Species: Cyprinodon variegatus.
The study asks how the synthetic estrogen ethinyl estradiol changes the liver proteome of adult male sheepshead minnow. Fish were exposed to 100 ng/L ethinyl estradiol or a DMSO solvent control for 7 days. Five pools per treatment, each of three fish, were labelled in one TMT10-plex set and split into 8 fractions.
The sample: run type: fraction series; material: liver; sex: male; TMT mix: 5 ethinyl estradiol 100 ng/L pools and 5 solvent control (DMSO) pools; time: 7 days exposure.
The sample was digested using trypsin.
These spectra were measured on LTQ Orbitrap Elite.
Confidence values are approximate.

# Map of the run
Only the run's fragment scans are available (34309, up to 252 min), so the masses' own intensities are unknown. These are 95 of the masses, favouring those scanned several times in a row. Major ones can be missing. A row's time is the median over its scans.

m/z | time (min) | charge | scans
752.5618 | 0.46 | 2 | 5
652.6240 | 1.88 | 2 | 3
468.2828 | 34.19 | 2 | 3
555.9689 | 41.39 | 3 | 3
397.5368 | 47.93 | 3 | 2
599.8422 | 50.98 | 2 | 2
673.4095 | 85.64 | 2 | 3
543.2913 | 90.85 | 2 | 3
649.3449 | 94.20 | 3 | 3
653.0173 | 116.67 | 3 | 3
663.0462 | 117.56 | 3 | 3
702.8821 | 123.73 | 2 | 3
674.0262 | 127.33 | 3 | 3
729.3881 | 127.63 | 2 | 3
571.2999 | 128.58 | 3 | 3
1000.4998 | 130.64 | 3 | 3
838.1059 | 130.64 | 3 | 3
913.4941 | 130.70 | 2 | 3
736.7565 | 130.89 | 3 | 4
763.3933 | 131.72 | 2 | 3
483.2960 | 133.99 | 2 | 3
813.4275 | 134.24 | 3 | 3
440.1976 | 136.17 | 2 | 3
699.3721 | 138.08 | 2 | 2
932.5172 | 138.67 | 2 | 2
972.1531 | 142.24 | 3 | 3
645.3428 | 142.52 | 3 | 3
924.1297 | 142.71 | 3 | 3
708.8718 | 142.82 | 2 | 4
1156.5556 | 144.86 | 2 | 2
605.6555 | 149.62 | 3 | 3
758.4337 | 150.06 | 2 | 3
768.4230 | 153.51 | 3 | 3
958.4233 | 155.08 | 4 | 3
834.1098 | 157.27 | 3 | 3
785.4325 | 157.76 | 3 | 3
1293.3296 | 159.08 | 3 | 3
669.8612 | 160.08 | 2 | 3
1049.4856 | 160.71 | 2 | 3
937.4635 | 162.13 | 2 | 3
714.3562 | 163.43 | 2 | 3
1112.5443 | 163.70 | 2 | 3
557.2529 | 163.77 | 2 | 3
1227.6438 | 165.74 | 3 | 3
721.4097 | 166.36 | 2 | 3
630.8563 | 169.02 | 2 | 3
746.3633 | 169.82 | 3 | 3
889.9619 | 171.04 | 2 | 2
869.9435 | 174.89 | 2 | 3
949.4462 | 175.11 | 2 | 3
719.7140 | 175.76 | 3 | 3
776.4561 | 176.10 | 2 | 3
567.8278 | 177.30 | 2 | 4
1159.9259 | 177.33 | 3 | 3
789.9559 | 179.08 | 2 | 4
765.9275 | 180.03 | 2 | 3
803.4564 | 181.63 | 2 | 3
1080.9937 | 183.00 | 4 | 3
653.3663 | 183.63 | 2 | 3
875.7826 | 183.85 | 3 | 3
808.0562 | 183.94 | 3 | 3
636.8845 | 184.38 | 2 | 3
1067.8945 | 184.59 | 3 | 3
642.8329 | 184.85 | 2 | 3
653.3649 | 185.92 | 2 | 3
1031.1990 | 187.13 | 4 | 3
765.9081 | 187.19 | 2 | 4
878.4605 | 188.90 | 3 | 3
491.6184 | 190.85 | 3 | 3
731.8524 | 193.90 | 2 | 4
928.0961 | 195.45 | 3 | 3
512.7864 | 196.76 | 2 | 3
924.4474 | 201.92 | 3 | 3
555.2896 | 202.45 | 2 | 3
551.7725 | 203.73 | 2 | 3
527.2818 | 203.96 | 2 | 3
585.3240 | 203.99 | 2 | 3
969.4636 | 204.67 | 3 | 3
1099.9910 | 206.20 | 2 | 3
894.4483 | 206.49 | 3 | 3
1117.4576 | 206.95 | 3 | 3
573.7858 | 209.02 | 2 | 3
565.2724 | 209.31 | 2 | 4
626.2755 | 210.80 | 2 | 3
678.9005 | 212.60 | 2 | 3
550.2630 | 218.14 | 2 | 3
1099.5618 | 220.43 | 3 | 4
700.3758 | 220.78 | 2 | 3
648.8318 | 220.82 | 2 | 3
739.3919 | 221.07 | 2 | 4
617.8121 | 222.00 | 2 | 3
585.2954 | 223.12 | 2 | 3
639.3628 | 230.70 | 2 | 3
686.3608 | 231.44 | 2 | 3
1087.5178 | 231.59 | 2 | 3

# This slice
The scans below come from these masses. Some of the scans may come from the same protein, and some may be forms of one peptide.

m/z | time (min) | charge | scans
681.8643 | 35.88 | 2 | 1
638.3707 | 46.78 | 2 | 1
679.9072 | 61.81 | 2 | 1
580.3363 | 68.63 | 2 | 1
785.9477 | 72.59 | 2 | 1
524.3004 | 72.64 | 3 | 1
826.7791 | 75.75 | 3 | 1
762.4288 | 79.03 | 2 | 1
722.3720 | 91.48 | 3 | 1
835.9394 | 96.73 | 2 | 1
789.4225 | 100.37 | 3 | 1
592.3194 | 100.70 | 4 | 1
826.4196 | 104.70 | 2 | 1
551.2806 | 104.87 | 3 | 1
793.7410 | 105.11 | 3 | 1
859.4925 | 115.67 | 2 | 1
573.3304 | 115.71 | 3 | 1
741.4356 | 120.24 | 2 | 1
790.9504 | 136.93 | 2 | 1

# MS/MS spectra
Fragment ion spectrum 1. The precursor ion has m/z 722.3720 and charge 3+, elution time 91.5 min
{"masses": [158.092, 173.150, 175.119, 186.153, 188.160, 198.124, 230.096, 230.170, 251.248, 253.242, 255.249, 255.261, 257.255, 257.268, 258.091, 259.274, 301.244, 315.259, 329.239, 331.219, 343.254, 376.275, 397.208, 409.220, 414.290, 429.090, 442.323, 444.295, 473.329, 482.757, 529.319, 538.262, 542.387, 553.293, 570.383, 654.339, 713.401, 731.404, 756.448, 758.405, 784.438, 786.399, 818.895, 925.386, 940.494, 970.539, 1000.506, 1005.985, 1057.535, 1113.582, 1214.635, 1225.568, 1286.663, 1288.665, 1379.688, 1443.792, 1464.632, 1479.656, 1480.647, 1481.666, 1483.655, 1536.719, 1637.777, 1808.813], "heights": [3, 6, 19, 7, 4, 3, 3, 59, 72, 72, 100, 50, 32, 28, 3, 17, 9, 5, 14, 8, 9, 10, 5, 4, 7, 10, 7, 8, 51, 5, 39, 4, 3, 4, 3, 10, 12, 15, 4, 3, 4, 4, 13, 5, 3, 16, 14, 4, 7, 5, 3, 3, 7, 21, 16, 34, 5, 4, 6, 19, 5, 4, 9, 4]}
Candidate sequences:
1) [+229.1629]-LADPC[+57.0215]PK[+229.1629]EEEEFSR | fairly high
Fragment matches: y1 at 175.119; y3 at 409.220; y4 at 538.262; y7 at 925.386; y9 at 1379.688; y11 2+ at 818.895; b1 at 343.254; b2 at 414.290; b3 at 529.319; b5 at 786.399; y1-NH3 at 158.092; a1 at 315.259; a5 at 758.405; whole tag at 230.170

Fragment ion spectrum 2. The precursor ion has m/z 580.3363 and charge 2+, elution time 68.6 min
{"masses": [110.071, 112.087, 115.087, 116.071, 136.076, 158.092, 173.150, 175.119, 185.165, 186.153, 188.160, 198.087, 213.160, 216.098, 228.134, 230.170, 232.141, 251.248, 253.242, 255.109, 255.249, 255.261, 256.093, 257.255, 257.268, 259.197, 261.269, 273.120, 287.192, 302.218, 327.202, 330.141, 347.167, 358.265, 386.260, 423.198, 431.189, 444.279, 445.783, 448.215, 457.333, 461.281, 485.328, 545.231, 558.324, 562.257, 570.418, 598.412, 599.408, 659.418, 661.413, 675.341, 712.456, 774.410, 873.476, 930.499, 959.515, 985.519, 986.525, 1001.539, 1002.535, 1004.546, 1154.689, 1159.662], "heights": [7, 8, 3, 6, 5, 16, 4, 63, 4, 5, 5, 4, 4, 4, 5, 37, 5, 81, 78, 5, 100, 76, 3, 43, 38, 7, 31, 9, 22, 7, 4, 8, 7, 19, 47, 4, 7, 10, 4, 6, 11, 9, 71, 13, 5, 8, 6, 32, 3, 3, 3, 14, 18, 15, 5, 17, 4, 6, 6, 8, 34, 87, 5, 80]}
Candidate sequences:
1) [+229.1629]-GVVINTGDR | high
Fragment matches: y1 at 175.119; y3 at 347.167; y4 at 448.215; y5 at 562.257; y6 at 675.341; y7 at 774.410; y8 at 873.476; b1 at 287.192; b2 at 386.260; b3 at 485.328; b4 at 598.412; b5 at 712.456; y1-NH3 at 158.092; y2-NH3 at 273.120; y3-NH3 at 330.141; y4-NH3 at 431.189; y4-NH3 2+ at 216.098; y5-NH3 at 545.231; a1 at 259.197; a2 at 358.265; a3 at 457.333; a4 at 570.418; prec at 1159.662; internal VIN at 327.202; R-NH3 immonium at 112.087; whole tag at 230.170

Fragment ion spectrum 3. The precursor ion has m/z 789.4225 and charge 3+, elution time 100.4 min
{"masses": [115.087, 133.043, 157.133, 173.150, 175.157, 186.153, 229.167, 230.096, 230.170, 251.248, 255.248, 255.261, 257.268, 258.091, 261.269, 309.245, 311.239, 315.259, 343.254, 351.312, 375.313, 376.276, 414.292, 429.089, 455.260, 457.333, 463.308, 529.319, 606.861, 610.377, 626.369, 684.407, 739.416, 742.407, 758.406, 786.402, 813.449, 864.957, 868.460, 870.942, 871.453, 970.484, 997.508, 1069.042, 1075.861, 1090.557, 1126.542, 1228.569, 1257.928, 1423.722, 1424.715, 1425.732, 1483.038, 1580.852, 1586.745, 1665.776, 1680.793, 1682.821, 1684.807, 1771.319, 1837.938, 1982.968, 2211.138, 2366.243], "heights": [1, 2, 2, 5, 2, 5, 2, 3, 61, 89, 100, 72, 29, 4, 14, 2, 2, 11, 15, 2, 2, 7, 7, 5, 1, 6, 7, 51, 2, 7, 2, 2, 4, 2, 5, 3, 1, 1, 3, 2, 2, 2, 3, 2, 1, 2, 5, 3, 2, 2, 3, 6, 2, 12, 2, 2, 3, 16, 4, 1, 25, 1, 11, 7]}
Candidate sequences:
1) [+229.1629]-LADPC[+57.0215]PK[+229.1629]EEEEFSK[+229.1629] | high
Fragment matches: y1 at 376.276; y2 at 463.308; y3 at 610.377; y4 at 739.416; y5 at 868.460; y6 at 997.508; y7 at 1126.542; y8 2+ at 742.407; y9 at 1580.852; y10 2+ at 870.942; y11 at 1837.938; b1 at 343.254; b2 at 414.292; b3 at 529.319; b4 at 626.369; b5 at 786.402; a1 at 315.259; a5 at 758.406; prec at 2366.243; internal PC[+57.0215]PK[+229.1629]EE at 970.484; C(cam) immonium at 133.043; whole tag at 230.170

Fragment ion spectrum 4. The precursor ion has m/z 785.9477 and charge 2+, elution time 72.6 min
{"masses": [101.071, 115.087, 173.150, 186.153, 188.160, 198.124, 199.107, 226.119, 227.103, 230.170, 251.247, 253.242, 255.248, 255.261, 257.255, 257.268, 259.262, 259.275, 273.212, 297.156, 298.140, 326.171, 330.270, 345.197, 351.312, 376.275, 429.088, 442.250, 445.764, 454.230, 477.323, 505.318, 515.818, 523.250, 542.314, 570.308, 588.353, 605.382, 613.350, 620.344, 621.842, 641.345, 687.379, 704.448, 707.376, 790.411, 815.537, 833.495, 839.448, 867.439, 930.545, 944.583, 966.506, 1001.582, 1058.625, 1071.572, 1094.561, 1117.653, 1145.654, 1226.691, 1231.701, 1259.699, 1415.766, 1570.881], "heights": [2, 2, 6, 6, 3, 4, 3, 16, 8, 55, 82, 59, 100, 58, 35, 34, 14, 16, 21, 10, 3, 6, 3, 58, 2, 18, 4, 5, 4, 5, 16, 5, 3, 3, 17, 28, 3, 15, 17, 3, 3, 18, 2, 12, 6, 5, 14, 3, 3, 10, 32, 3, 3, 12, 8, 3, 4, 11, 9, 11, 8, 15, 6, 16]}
Candidate sequences:
1) [+229.1629]-DPQAPEVQTK[+229.1629] | high
Fragment matches: y1 at 376.275; y2 at 477.323; y3 at 605.382; y4 at 704.448; y5 at 833.495; y6 at 930.545; y7 at 1001.582; y9 at 1226.691; b1 at 345.197; b2 at 442.250; b3 at 570.308; b4 at 641.345; b6 at 867.439; b7 at 966.506; b8 at 1094.561; y3-NH3 at 588.353; a3 at 542.314; a4 at 613.350; a6 at 839.448; prec at 1570.881; internal PQA at 297.156; internal APE at 298.140; internal PEV at 326.171; internal PEVQ at 454.230; internal PQAPE at 523.250; Q immonium at 101.071; whole tag at 230.170

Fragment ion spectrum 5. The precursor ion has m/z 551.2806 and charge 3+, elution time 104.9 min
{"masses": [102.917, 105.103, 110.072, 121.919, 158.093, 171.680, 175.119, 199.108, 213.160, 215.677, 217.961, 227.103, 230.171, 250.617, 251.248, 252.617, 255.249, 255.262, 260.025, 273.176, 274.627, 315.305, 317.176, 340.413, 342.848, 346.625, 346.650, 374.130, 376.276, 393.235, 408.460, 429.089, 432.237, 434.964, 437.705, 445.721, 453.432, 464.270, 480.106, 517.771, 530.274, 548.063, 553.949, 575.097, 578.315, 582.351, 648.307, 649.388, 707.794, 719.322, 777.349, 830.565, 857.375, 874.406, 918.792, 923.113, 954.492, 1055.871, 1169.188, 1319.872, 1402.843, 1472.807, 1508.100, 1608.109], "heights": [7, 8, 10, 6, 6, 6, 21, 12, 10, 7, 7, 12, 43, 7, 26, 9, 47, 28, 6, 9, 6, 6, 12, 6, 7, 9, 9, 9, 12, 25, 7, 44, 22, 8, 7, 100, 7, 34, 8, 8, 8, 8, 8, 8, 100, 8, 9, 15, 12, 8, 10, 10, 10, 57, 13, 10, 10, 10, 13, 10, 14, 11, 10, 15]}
Candidate sequences:
1) [+229.1629]-YANVTPETDWAR | high
Fragment matches: y1 at 175.119; y3 at 432.237; y5 at 648.307; y6 at 777.349; y7 at 874.406; y7 2+ at 437.705; b1 at 393.235; b2 at 464.270; b3 at 578.315; y1-NH3 at 158.093; y7-NH3 at 857.375; whole tag at 230.171

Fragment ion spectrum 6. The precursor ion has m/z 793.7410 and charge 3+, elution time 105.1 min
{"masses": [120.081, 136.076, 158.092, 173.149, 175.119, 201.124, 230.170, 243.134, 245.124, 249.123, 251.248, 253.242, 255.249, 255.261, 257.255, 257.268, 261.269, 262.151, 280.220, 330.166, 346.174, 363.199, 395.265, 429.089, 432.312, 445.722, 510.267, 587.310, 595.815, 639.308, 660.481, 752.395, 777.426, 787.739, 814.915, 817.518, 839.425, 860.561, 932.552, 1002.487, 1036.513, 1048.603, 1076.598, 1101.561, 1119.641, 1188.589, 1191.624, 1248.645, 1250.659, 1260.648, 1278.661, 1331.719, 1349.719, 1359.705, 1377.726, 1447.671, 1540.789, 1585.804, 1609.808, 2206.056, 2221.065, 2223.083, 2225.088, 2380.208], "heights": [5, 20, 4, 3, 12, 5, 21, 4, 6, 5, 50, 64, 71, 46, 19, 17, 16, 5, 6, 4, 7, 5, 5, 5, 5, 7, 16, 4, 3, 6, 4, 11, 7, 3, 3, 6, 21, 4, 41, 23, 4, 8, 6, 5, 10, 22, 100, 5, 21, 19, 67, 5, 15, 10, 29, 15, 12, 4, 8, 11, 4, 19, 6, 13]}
Candidate sequences:
1) [+229.1629]-K[+229.1629]TEDGSDSVYSLEFTSR | high
Fragment matches: y1 at 175.119; y2 at 262.151; y3 at 363.199; y4 at 510.267; y5 at 639.308; y6 at 752.395; y7 at 839.425; y8 at 1002.487; y9 at 1101.561; y10 at 1188.589; y13 at 1447.671; b3 at 817.518; b4 at 932.552; b6 at 1076.598; b7 at 1191.624; b8 at 1278.661; b9 at 1377.726; b10 at 1540.789; y1-NH3 at 158.092; y2-NH3 at 245.124; y3-NH3 at 346.174; b7-H2O 2+ at 587.310; b8-H2O at 1260.648; b9-H2O at 1359.705; b11-H2O at 1609.808; a2 at 660.481; a6 at 1048.603; a8 at 1250.659; prec-H2O 3+ at 787.739; internal SL at 201.124; internal LE at 243.134; internal FT at 249.123; internal SLE at 330.166; F immonium at 120.081; Y immonium at 136.076; whole tag at 230.170

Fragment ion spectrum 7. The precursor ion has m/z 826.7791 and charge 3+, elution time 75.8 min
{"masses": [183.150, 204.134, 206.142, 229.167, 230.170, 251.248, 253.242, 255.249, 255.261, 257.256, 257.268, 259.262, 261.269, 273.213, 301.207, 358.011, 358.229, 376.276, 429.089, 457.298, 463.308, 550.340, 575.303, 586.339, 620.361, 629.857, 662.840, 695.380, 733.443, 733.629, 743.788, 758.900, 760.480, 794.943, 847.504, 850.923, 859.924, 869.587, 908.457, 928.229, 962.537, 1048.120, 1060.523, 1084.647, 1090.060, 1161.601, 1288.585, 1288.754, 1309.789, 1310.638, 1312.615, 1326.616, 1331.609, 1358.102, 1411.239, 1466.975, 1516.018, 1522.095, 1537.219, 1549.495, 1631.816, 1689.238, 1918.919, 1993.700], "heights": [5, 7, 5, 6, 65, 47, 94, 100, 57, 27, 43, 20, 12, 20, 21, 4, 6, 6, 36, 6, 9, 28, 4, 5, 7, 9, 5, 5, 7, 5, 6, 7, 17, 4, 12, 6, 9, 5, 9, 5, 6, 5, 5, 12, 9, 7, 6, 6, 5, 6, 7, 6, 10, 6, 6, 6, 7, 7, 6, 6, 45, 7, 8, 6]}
Candidate sequences:
1) [+229.1629]-APAK[+229.1629]EESSEEDSPISSK[+229.1629] | high
Fragment matches: y1 at 376.276; y2 at 463.308; y3 at 550.340; y5 at 760.480; y6 at 847.504; y7 at 962.537; b1 at 301.207; b6 at 1084.647; b7 2+ at 586.339; b8 2+ at 629.857; b10 2+ at 758.900; b11 at 1631.816; b12 2+ at 859.924; b13 2+ at 908.457; b12-H2O 2+ at 850.923; a1 at 273.213; whole tag at 230.170

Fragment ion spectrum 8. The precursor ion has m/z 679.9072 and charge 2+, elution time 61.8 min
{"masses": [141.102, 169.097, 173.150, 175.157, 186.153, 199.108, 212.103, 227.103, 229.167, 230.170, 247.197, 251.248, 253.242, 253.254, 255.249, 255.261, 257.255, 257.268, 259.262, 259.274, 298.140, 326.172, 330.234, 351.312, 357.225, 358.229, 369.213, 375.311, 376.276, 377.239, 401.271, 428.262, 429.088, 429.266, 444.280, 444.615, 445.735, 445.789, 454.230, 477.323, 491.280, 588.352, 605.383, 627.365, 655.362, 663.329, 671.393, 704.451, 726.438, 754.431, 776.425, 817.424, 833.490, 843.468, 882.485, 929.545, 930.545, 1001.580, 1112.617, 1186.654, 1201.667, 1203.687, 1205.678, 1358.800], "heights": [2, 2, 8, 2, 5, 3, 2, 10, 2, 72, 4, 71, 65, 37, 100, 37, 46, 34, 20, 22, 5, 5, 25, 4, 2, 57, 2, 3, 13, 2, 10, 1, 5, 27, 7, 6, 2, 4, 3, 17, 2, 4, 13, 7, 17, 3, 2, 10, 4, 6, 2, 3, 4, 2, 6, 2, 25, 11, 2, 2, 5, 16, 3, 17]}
Compared with scan 4, this peptide measures about 212.08 Da lighter. The peaks in common include scan 4's y1, y2, y3, y4, y5, y6 and y7. Shifted by that mass: that scan's b3 to 358.229 (b1 here), b4 to 429.266 (b2 here), b6 to 655.362 (b4 here), b7 to 754.431 (b5 here), b8 to 882.485 (b6 here).
Candidate sequences:
1) [+229.1629]-QAPEVQTK[+229.1629] | high
Fragment matches: y1 at 376.276; y2 at 477.323; y3 at 605.383; y4 at 704.451; y5 at 833.490; y6 at 930.545; y7 at 1001.580; b1 at 358.229; b2 at 429.266; b4 at 655.362; b5 at 754.431; b6 at 882.485; y3-NH3 at 588.352; a1 at 330.234; a2 at 401.271; a4 at 627.365; a5 at 726.438; prec-NH3 2+ at 671.393; prec at 1358.800; internal APE at 298.140; internal PEV at 326.172; internal PEVQ at 454.230; whole tag at 230.170

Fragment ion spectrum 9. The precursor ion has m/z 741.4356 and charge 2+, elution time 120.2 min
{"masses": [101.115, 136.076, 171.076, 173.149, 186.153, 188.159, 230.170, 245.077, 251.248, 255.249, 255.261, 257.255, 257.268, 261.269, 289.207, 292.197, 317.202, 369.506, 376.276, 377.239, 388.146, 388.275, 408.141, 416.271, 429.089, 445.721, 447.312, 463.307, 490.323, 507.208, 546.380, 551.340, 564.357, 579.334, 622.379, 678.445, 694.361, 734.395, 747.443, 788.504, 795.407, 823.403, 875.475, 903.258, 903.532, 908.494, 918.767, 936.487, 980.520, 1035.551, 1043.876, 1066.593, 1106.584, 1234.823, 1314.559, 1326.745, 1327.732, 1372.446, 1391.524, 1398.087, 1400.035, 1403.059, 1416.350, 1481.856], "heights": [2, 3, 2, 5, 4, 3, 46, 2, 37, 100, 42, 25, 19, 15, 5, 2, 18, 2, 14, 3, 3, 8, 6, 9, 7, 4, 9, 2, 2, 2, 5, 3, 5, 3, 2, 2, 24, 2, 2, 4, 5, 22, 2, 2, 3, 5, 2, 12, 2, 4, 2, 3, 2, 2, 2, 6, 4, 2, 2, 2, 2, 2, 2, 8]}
Candidate sequences:
1) [+229.1629]-SVYDELVAK[+229.1629] | high
Fragment matches: y1 at 376.276; y2 at 447.312; y3 at 546.380; y5 at 788.504; y6 at 903.532; y7 at 1066.593; b1 at 317.202; b2 at 416.271; b3 at 579.334; b4 at 694.361; b5 at 823.403; b6 at 936.487; b7 at 1035.551; b8 at 1106.584; a1 at 289.207; a2 at 388.275; a3 at 551.340; a5 at 795.407; a6 at 908.494; prec at 1481.856; internal YDE at 408.141; internal VYDE at 507.208; Y immonium at 136.076; whole tag at 230.170

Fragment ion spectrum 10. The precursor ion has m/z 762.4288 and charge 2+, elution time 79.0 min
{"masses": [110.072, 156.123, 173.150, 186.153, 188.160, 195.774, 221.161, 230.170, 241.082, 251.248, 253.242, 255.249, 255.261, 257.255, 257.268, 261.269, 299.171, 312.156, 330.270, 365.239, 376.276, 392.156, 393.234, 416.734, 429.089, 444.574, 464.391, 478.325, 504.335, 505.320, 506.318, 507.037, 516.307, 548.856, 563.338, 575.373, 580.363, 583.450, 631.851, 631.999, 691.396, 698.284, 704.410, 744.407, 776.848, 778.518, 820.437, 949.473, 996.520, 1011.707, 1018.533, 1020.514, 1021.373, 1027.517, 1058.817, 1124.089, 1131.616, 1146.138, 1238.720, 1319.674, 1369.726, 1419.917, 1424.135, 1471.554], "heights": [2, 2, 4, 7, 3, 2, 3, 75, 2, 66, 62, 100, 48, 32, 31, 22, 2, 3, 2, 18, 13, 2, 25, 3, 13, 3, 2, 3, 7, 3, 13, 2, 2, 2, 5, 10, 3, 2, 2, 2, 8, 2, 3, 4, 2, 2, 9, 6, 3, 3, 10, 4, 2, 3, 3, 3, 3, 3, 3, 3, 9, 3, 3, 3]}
Candidate sequences:
1) [+229.1629]-YLGQEEAQK[+229.1629] | high
Fragment matches: y1 at 376.276; y2 at 504.335; y3 at 575.373; y4 at 704.410; y7 at 1018.533; y8 at 1131.616; b1 at 393.234; b2 at 506.318; b3 at 563.338; b4 at 691.396; b5 at 820.437; b6 at 949.473; b7 at 1020.514; a1 at 365.239; a2 at 478.325; whole tag at 230.170

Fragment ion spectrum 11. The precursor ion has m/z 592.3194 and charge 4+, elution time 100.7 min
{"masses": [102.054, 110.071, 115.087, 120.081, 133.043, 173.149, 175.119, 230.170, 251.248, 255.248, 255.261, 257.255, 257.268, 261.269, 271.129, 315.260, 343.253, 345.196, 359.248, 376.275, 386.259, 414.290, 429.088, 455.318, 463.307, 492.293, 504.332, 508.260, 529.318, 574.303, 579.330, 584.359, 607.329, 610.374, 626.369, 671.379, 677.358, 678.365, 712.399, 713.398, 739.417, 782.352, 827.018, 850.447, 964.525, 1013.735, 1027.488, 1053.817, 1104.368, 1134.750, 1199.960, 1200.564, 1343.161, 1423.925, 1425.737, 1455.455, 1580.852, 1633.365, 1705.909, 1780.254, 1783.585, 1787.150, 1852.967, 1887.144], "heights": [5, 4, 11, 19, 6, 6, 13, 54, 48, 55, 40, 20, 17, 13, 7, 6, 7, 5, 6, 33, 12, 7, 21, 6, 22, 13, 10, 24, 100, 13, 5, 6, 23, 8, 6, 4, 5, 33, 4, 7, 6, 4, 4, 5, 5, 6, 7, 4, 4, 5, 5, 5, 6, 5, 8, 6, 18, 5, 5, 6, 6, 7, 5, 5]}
Same neutral mass as scan 3, at another charge and at about the same time. Shared peaks include scan 3's b2, b3, b4, y1, y2, y3, y4 and y9.
Candidate sequences:
1) [+229.1629]-LADPC[+57.0215]PK[+229.1629]EEEEFSK[+229.1629] | high
Fragment matches: y1 at 376.275; y2 at 463.307; y3 at 610.374; y4 at 739.417; y9 at 1580.852; b1 at 343.253; b2 at 414.290; b3 at 529.318; b4 at 626.369; y1-NH3 at 359.248; y5-H2O at 850.447; a1 at 315.260; internal PK[+229.1629]E at 584.359; internal PC[+57.0215]PK[+229.1629] at 712.399; internal PK[+229.1629]EE at 713.398; E immonium at 102.054; F immonium at 120.081; C(cam) immonium at 133.043; whole tag at 230.170

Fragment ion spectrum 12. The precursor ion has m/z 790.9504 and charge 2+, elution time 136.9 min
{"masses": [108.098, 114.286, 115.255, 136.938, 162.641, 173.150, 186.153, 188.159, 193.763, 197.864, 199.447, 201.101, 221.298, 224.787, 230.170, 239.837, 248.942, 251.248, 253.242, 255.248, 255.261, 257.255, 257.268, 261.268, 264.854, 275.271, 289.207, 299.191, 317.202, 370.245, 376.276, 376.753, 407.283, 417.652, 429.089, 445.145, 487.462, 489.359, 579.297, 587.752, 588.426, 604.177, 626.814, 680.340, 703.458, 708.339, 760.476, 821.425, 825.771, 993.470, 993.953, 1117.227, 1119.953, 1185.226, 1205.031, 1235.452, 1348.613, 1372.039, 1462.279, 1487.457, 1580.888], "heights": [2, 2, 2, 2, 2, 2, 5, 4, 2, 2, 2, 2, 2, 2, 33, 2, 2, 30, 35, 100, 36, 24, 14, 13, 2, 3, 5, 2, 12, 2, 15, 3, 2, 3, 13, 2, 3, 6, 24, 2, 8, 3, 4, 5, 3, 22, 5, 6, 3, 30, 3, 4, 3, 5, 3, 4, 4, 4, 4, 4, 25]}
Candidate sequences:
1) [+229.1629]-SFDELGDVIK[+229.1629] | high
Fragment matches: y1 at 376.276; y2 at 489.359; y3 at 588.426; y4 at 703.458; y5 at 760.476; b1 at 317.202; b3 at 579.297; b4 at 708.339; b5 at 821.425; b7 at 993.470; a1 at 289.207; a4 at 680.340; prec at 1580.888; whole tag at 230.170

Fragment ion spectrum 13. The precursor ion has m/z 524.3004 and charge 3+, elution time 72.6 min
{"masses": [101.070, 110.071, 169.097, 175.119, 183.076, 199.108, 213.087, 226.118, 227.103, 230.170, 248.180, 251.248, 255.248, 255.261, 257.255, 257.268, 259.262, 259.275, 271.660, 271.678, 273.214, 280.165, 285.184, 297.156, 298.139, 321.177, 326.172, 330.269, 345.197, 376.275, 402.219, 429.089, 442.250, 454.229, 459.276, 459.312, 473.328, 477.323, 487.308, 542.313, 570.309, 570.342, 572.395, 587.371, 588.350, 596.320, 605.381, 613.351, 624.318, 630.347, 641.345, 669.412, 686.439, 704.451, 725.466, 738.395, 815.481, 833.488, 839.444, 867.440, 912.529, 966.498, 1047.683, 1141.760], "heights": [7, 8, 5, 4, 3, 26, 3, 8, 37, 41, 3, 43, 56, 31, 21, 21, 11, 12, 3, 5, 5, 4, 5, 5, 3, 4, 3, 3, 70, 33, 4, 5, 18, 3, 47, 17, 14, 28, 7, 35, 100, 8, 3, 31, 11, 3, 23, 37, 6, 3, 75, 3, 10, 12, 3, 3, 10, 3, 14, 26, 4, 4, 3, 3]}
Same neutral mass as scan 4, at another charge and at about the same time. The peaks in common include scan 4's b3, b4, b6, y1, y2, y3, y4 and y5.
Candidate sequences:
1) [+229.1629]-DPQAPEVQTK[+229.1629] | high
Fragment matches: y1 at 376.275; y2 at 477.323; y3 at 605.381; y4 at 704.451; y5 at 833.488; b1 at 345.197; b2 at 442.250; b3 at 570.309; b4 at 641.345; b5 at 738.395; b6 at 867.440; y2-H2O at 459.312; y3-H2O at 587.371; y3-NH3 at 588.350; y4-H2O at 686.439; y5-H2O at 815.481; y6-H2O at 912.529; b4-NH3 at 624.318; a3 at 542.313; a4 at 613.351; a6 at 839.444; internal AP at 169.097; internal PE-CO at 199.108; internal PQ at 226.118; internal PE at 227.103; internal PQA at 297.156; internal APE at 298.139; internal PEV at 326.172; internal PEVQ at 454.229; Q immonium at 101.070; whole tag at 230.170

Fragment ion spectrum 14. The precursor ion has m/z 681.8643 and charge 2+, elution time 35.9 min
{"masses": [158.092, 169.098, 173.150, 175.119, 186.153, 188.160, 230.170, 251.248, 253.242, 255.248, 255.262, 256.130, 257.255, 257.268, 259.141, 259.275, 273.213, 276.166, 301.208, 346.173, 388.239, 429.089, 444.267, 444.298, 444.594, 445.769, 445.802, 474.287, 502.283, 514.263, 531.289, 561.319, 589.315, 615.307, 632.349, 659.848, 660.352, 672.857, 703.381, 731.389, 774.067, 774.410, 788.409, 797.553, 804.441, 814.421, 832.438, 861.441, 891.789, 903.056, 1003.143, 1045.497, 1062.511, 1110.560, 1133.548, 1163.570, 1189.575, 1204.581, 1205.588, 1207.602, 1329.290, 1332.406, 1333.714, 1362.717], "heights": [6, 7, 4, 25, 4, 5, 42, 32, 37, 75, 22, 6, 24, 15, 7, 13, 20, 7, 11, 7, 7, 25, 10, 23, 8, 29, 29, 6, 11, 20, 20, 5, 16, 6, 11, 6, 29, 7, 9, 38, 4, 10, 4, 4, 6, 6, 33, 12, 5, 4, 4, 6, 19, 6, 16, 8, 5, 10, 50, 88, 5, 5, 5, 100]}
Candidate sequences:
1) [+229.1629]-ASNSAATPASTR | high
Fragment matches: y1 at 175.119; y2 at 276.166; y5 at 531.289; y7 at 703.381; y8 at 774.410; y9 at 861.441; y11 at 1062.511; b1 at 301.208; b2 at 388.239; b3 at 502.283; b4 at 589.315; b5 at 660.352; b6 at 731.389; b7 at 832.438; y1-NH3 at 158.092; y2-NH3 at 259.141; y3-NH3 at 346.173; y5-NH3 at 514.263; y6-NH3 at 615.307; y11-NH3 at 1045.497; b7-H2O at 814.421; a1 at 273.213; a3 at 474.287; a4 at 561.319; a7 at 804.441; prec-H2O 2+ at 672.857; prec at 1362.717; internal PAS at 256.130; whole tag at 230.170

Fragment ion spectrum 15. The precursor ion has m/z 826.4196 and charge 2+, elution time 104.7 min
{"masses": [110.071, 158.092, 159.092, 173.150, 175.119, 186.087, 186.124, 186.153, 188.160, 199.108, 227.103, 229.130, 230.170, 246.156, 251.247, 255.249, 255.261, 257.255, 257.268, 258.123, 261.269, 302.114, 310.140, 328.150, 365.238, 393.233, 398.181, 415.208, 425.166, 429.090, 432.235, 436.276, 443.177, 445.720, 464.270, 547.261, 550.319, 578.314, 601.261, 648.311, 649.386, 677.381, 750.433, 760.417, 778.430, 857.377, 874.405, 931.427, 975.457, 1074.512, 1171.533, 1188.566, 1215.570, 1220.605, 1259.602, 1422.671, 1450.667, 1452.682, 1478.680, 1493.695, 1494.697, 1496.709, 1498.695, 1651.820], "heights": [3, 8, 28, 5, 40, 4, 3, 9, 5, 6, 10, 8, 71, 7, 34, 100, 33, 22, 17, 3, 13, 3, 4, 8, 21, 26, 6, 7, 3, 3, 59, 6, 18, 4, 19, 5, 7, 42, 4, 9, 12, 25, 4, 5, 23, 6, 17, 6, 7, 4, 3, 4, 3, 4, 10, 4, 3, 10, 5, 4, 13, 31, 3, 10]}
The same neutral mass as scan 5, in a different charge state and at about the same time. Shared peaks include that scan's b1, b2, b3, y1, y3, y5 and y7.
Candidate sequences:
1) [+229.1629]-YANVTPETDWAR | high
Fragment matches: y1 at 175.119; y2 at 246.156; y3 at 432.235; y4 at 547.261; y5 at 648.311; y7 at 874.405; y8 at 975.457; y9 at 1074.512; y10 at 1188.566; y11 at 1259.602; b1 at 393.233; b2 at 464.270; b3 at 578.314; b4 at 677.381; b5 at 778.430; b9 at 1220.605; y1-NH3 at 158.092; y2-NH3 at 229.130; y3-NH3 at 415.208; y7-NH3 at 857.377; y10-NH3 at 1171.533; b5-H2O at 760.417; a1 at 365.238; a2 at 436.276; a3 at 550.319; a4 at 649.386; a5 at 750.433; prec at 1651.820; internal AN at 186.087; internal TP at 199.108; internal PE at 227.103; internal WA at 258.123; internal DW at 302.114; internal TPE-H2O at 310.140; internal TPE at 328.150; internal PETD at 443.177; W immonium at 159.092; whole tag at 230.170

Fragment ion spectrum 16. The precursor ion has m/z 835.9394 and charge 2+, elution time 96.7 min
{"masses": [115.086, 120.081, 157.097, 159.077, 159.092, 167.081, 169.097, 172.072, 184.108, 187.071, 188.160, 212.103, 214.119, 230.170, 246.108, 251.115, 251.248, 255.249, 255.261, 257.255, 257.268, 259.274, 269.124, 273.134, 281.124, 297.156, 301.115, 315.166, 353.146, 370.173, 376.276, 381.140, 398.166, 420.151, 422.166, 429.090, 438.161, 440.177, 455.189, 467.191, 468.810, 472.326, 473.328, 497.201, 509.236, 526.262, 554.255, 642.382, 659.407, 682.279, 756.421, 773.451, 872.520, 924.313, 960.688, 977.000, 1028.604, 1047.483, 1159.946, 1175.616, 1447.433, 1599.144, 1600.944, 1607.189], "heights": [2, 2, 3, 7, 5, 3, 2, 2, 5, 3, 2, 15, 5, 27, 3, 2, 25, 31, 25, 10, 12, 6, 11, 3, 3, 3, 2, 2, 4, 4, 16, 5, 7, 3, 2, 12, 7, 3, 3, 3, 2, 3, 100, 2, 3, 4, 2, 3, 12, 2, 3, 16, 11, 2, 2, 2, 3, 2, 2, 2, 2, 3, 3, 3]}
Candidate sequences:
1) TGSPNGEGVVNWPK[+229.1629] | high
Fragment matches: y1 at 376.276; y2 at 473.328; y3 at 659.407; y4 at 773.451; y5 at 872.520; y7 at 1028.604; b2 at 159.077; b3 at 246.108; y3-NH3 at 642.382; y4-NH3 at 756.421; b5-NH3 at 440.177; b6-NH3 at 497.201; b8-H2O at 682.279; internal PNG at 269.124; internal NGE at 301.115; internal PNGE at 398.166; internal PNGEG at 455.189; internal PNGEGV at 554.255; W immonium at 159.092; whole tag at 230.170

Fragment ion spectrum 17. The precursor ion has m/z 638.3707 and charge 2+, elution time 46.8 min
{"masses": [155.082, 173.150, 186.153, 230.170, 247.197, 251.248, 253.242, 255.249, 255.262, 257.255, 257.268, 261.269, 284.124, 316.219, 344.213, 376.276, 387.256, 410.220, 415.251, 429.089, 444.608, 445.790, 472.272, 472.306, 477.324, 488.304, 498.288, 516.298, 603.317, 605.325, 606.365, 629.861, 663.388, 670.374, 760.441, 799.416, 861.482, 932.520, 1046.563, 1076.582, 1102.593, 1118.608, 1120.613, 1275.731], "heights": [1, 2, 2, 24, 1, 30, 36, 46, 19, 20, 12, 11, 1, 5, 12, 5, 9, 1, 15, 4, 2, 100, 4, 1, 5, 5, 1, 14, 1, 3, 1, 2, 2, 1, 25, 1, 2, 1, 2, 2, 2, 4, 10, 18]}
Candidate sequences:
1) [+229.1629]-NATPGETK[+229.1629] | high
Fragment matches: y1 at 376.276; y2 at 477.324; y3 at 606.365; y4 at 663.388; y5 at 760.441; y6 at 861.482; y7 at 932.520; b1 at 344.213; b2 at 415.251; b3 at 516.298; b5 at 670.374; b6 at 799.416; b3-H2O at 498.288; a1 at 316.219; a2 at 387.256; a3 at 488.304; prec-NH3 2+ at 629.861; prec at 1275.731; internal PGE at 284.124; whole tag at 230.170

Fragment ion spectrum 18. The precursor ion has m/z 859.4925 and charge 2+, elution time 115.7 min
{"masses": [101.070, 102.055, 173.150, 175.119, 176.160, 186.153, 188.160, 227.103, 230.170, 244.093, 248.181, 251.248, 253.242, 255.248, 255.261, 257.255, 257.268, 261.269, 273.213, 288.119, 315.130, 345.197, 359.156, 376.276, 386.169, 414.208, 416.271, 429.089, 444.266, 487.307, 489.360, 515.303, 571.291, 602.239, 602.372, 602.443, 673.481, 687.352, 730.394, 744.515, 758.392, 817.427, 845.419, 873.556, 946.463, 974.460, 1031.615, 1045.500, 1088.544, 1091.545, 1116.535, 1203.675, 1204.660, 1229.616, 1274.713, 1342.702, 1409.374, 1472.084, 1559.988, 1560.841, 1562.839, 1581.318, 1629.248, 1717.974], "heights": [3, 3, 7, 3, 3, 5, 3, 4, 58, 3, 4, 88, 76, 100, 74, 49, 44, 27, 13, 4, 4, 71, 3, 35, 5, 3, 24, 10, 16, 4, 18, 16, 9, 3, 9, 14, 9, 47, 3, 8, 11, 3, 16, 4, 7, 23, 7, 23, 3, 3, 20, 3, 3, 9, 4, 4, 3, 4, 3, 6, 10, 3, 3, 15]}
Candidate sequences:
1) [+229.1629]-DVAGDASEAALLK[+229.1629] | high
Fragment matches: y1 at 376.276; y2 at 489.360; y3 at 602.443; y4 at 673.481; y5 at 744.515; y6 at 873.556; y10 at 1203.675; y11 at 1274.713; b1 at 345.197; b2 at 444.266; b3 at 515.303; b5 at 687.352; b6 at 758.392; b7 at 845.419; b8 at 974.460; b9 at 1045.500; b10 at 1116.535; b11 at 1229.616; b12 at 1342.702; a2 at 416.271; a3 at 487.307; a6 at 730.394; a7 at 817.427; a8 at 946.463; a10 at 1088.544; prec at 1717.974; internal AGD at 244.093; internal ASE at 288.119; internal AGDA at 315.130; internal ASEA at 359.156; E immonium at 102.055; whole tag at 230.170

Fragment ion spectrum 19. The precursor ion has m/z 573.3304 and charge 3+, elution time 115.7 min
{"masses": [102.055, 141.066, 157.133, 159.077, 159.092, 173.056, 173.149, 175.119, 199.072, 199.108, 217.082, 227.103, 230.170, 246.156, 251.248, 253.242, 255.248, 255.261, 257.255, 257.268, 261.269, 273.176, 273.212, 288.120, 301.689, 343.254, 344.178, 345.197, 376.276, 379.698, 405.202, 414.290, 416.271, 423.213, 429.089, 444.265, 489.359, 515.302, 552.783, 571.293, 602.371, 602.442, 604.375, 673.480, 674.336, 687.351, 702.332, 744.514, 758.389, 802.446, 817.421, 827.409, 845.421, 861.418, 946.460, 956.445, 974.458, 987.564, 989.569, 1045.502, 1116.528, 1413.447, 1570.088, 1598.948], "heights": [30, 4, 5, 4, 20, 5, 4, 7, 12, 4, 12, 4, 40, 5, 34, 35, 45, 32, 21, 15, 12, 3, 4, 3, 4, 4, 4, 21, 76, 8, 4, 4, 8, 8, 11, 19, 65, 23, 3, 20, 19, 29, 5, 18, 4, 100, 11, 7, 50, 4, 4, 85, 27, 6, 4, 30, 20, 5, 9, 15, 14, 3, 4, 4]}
Same neutral mass as scan 18, in a different charge state and at about the same time. Recurring here: scan 18's b8, b9, b10, y1, y2, y3, y4 and y5.
Candidate sequences:
1) [+229.1629]-DVAGDASEAALLK[+229.1629] | high
Fragment matches: y1 at 376.276; y2 at 489.359; y3 at 602.442; y4 at 673.480; y5 at 744.514; b1 at 345.197; b2 at 444.265; b3 at 515.302; b5 at 687.351; b6 at 758.389; b7 at 845.421; b8 at 974.458; b9 at 1045.502; b10 at 1116.528; b7-H2O at 827.409; b8-H2O at 956.445; a2 at 416.271; a7 at 817.421; internal AS-H2O at 141.066; internal AS at 159.077; internal GD at 173.056; internal SE-H2O at 199.072; internal SE at 217.082; internal ASE at 288.120; E immonium at 102.055; whole tag at 230.170

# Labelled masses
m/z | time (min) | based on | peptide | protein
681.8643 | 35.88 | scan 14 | [+229.1629]-ASNSAATPASTR | ATP-citrate synthase (A0A3Q2CBX8)
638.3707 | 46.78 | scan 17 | [+229.1629]-NATPGETK[+229.1629] | Sodium/potassium-transporting ATPase subunit alpha (A0A3Q2FU86)
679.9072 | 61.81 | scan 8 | [+229.1629]-QAPEVQTK[+229.1629] | Liver carboxylesterase 2-like (A0A3Q2CHP4)
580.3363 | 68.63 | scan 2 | [+229.1629]-GVVINTGDR | Sodium/potassium-transporting ATPase subunit alpha (A0A3Q2FU86)
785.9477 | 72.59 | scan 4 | [+229.1629]-DPQAPEVQTK[+229.1629] | Liver carboxylesterase 2-like (A0A3Q2CHP4)
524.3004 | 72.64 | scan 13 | [+229.1629]-DPQAPEVQTK[+229.1629] | Liver carboxylesterase 2-like (A0A3Q2CHP4)
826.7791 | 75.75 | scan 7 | [+229.1629]-APAK[+229.1629]EESSEEDSPISSK[+229.1629] | Kininogen-1-like (A0A3Q2GHY2)
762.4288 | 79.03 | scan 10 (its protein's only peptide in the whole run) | [+229.1629]-YLGQEEAQK[+229.1629] | APOA1BP (rests on one peptide)
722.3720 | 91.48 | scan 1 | [+229.1629]-LADPC[+57.0215]PK[+229.1629]EEEEFSR | Liver carboxylesterase 2-like (A0A3Q2CHP4)
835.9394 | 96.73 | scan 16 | TGSPNGEGVVNWPK[+229.1629] | Liver carboxylesterase 2-like (A0A3Q2CHP4)
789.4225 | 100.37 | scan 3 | [+229.1629]-LADPC[+57.0215]PK[+229.1629]EEEEFSK[+229.1629] | Liver carboxylesterase 2-like (A0A3Q2CHP4)
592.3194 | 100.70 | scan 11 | [+229.1629]-LADPC[+57.0215]PK[+229.1629]EEEEFSK[+229.1629] | Liver carboxylesterase 2-like (A0A3Q2CHP4)
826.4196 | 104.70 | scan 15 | [+229.1629]-YANVTPETDWAR | ATP-citrate synthase (A0A3Q2CBX8)
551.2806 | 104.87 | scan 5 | [+229.1629]-YANVTPETDWAR | ATP-citrate synthase (A0A3Q2CBX8)
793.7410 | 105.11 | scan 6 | [+229.1629]-K[+229.1629]TEDGSDSVYSLEFTSR | Kininogen-1-like (A0A3Q2GHY2)
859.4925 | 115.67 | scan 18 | [+229.1629]-DVAGDASEAALLK[+229.1629] | Sodium/potassium-transporting ATPase subunit alpha (A0A3Q2FU86)
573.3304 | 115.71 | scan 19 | [+229.1629]-DVAGDASEAALLK[+229.1629] | Sodium/potassium-transporting ATPase subunit alpha (A0A3Q2FU86)
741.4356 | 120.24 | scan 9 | [+229.1629]-SVYDELVAK[+229.1629] | ATP-citrate synthase (A0A3Q2CBX8)
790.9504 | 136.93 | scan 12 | [+229.1629]-SFDELGDVIK[+229.1629] | ATP-citrate synthase (A0A3Q2CBX8)

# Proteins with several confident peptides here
- Scans 1, 3, 4, 8, 11, 13 and 16: 5 peptides of Liver carboxylesterase 2-like (A0A3Q2CHP4). These scans cover residues 25-34, 475-488, 1007-1020 and 1032-1045 of its 1094 residues.
- Scans 2, 17, 18 and 19: 3 peptides of Sodium/potassium-transporting ATPase subunit alpha (A0A3Q2FU86). These scans cover residues 161-169, 351-363 and 400-407 of its 928 residues.
- Scans 5, 9, 12, 14 and 15: 4 peptides of ATP-citrate synthase (A0A3Q2CBX8). These scans cover residues 31-42, 441-452 and 790-808 of its 1102 residues.
- Scans 6 and 7: 2 peptides of Kininogen-1-like (A0A3Q2GHY2). These scans cover residues 72-88 and 303-319 of its 370 residues.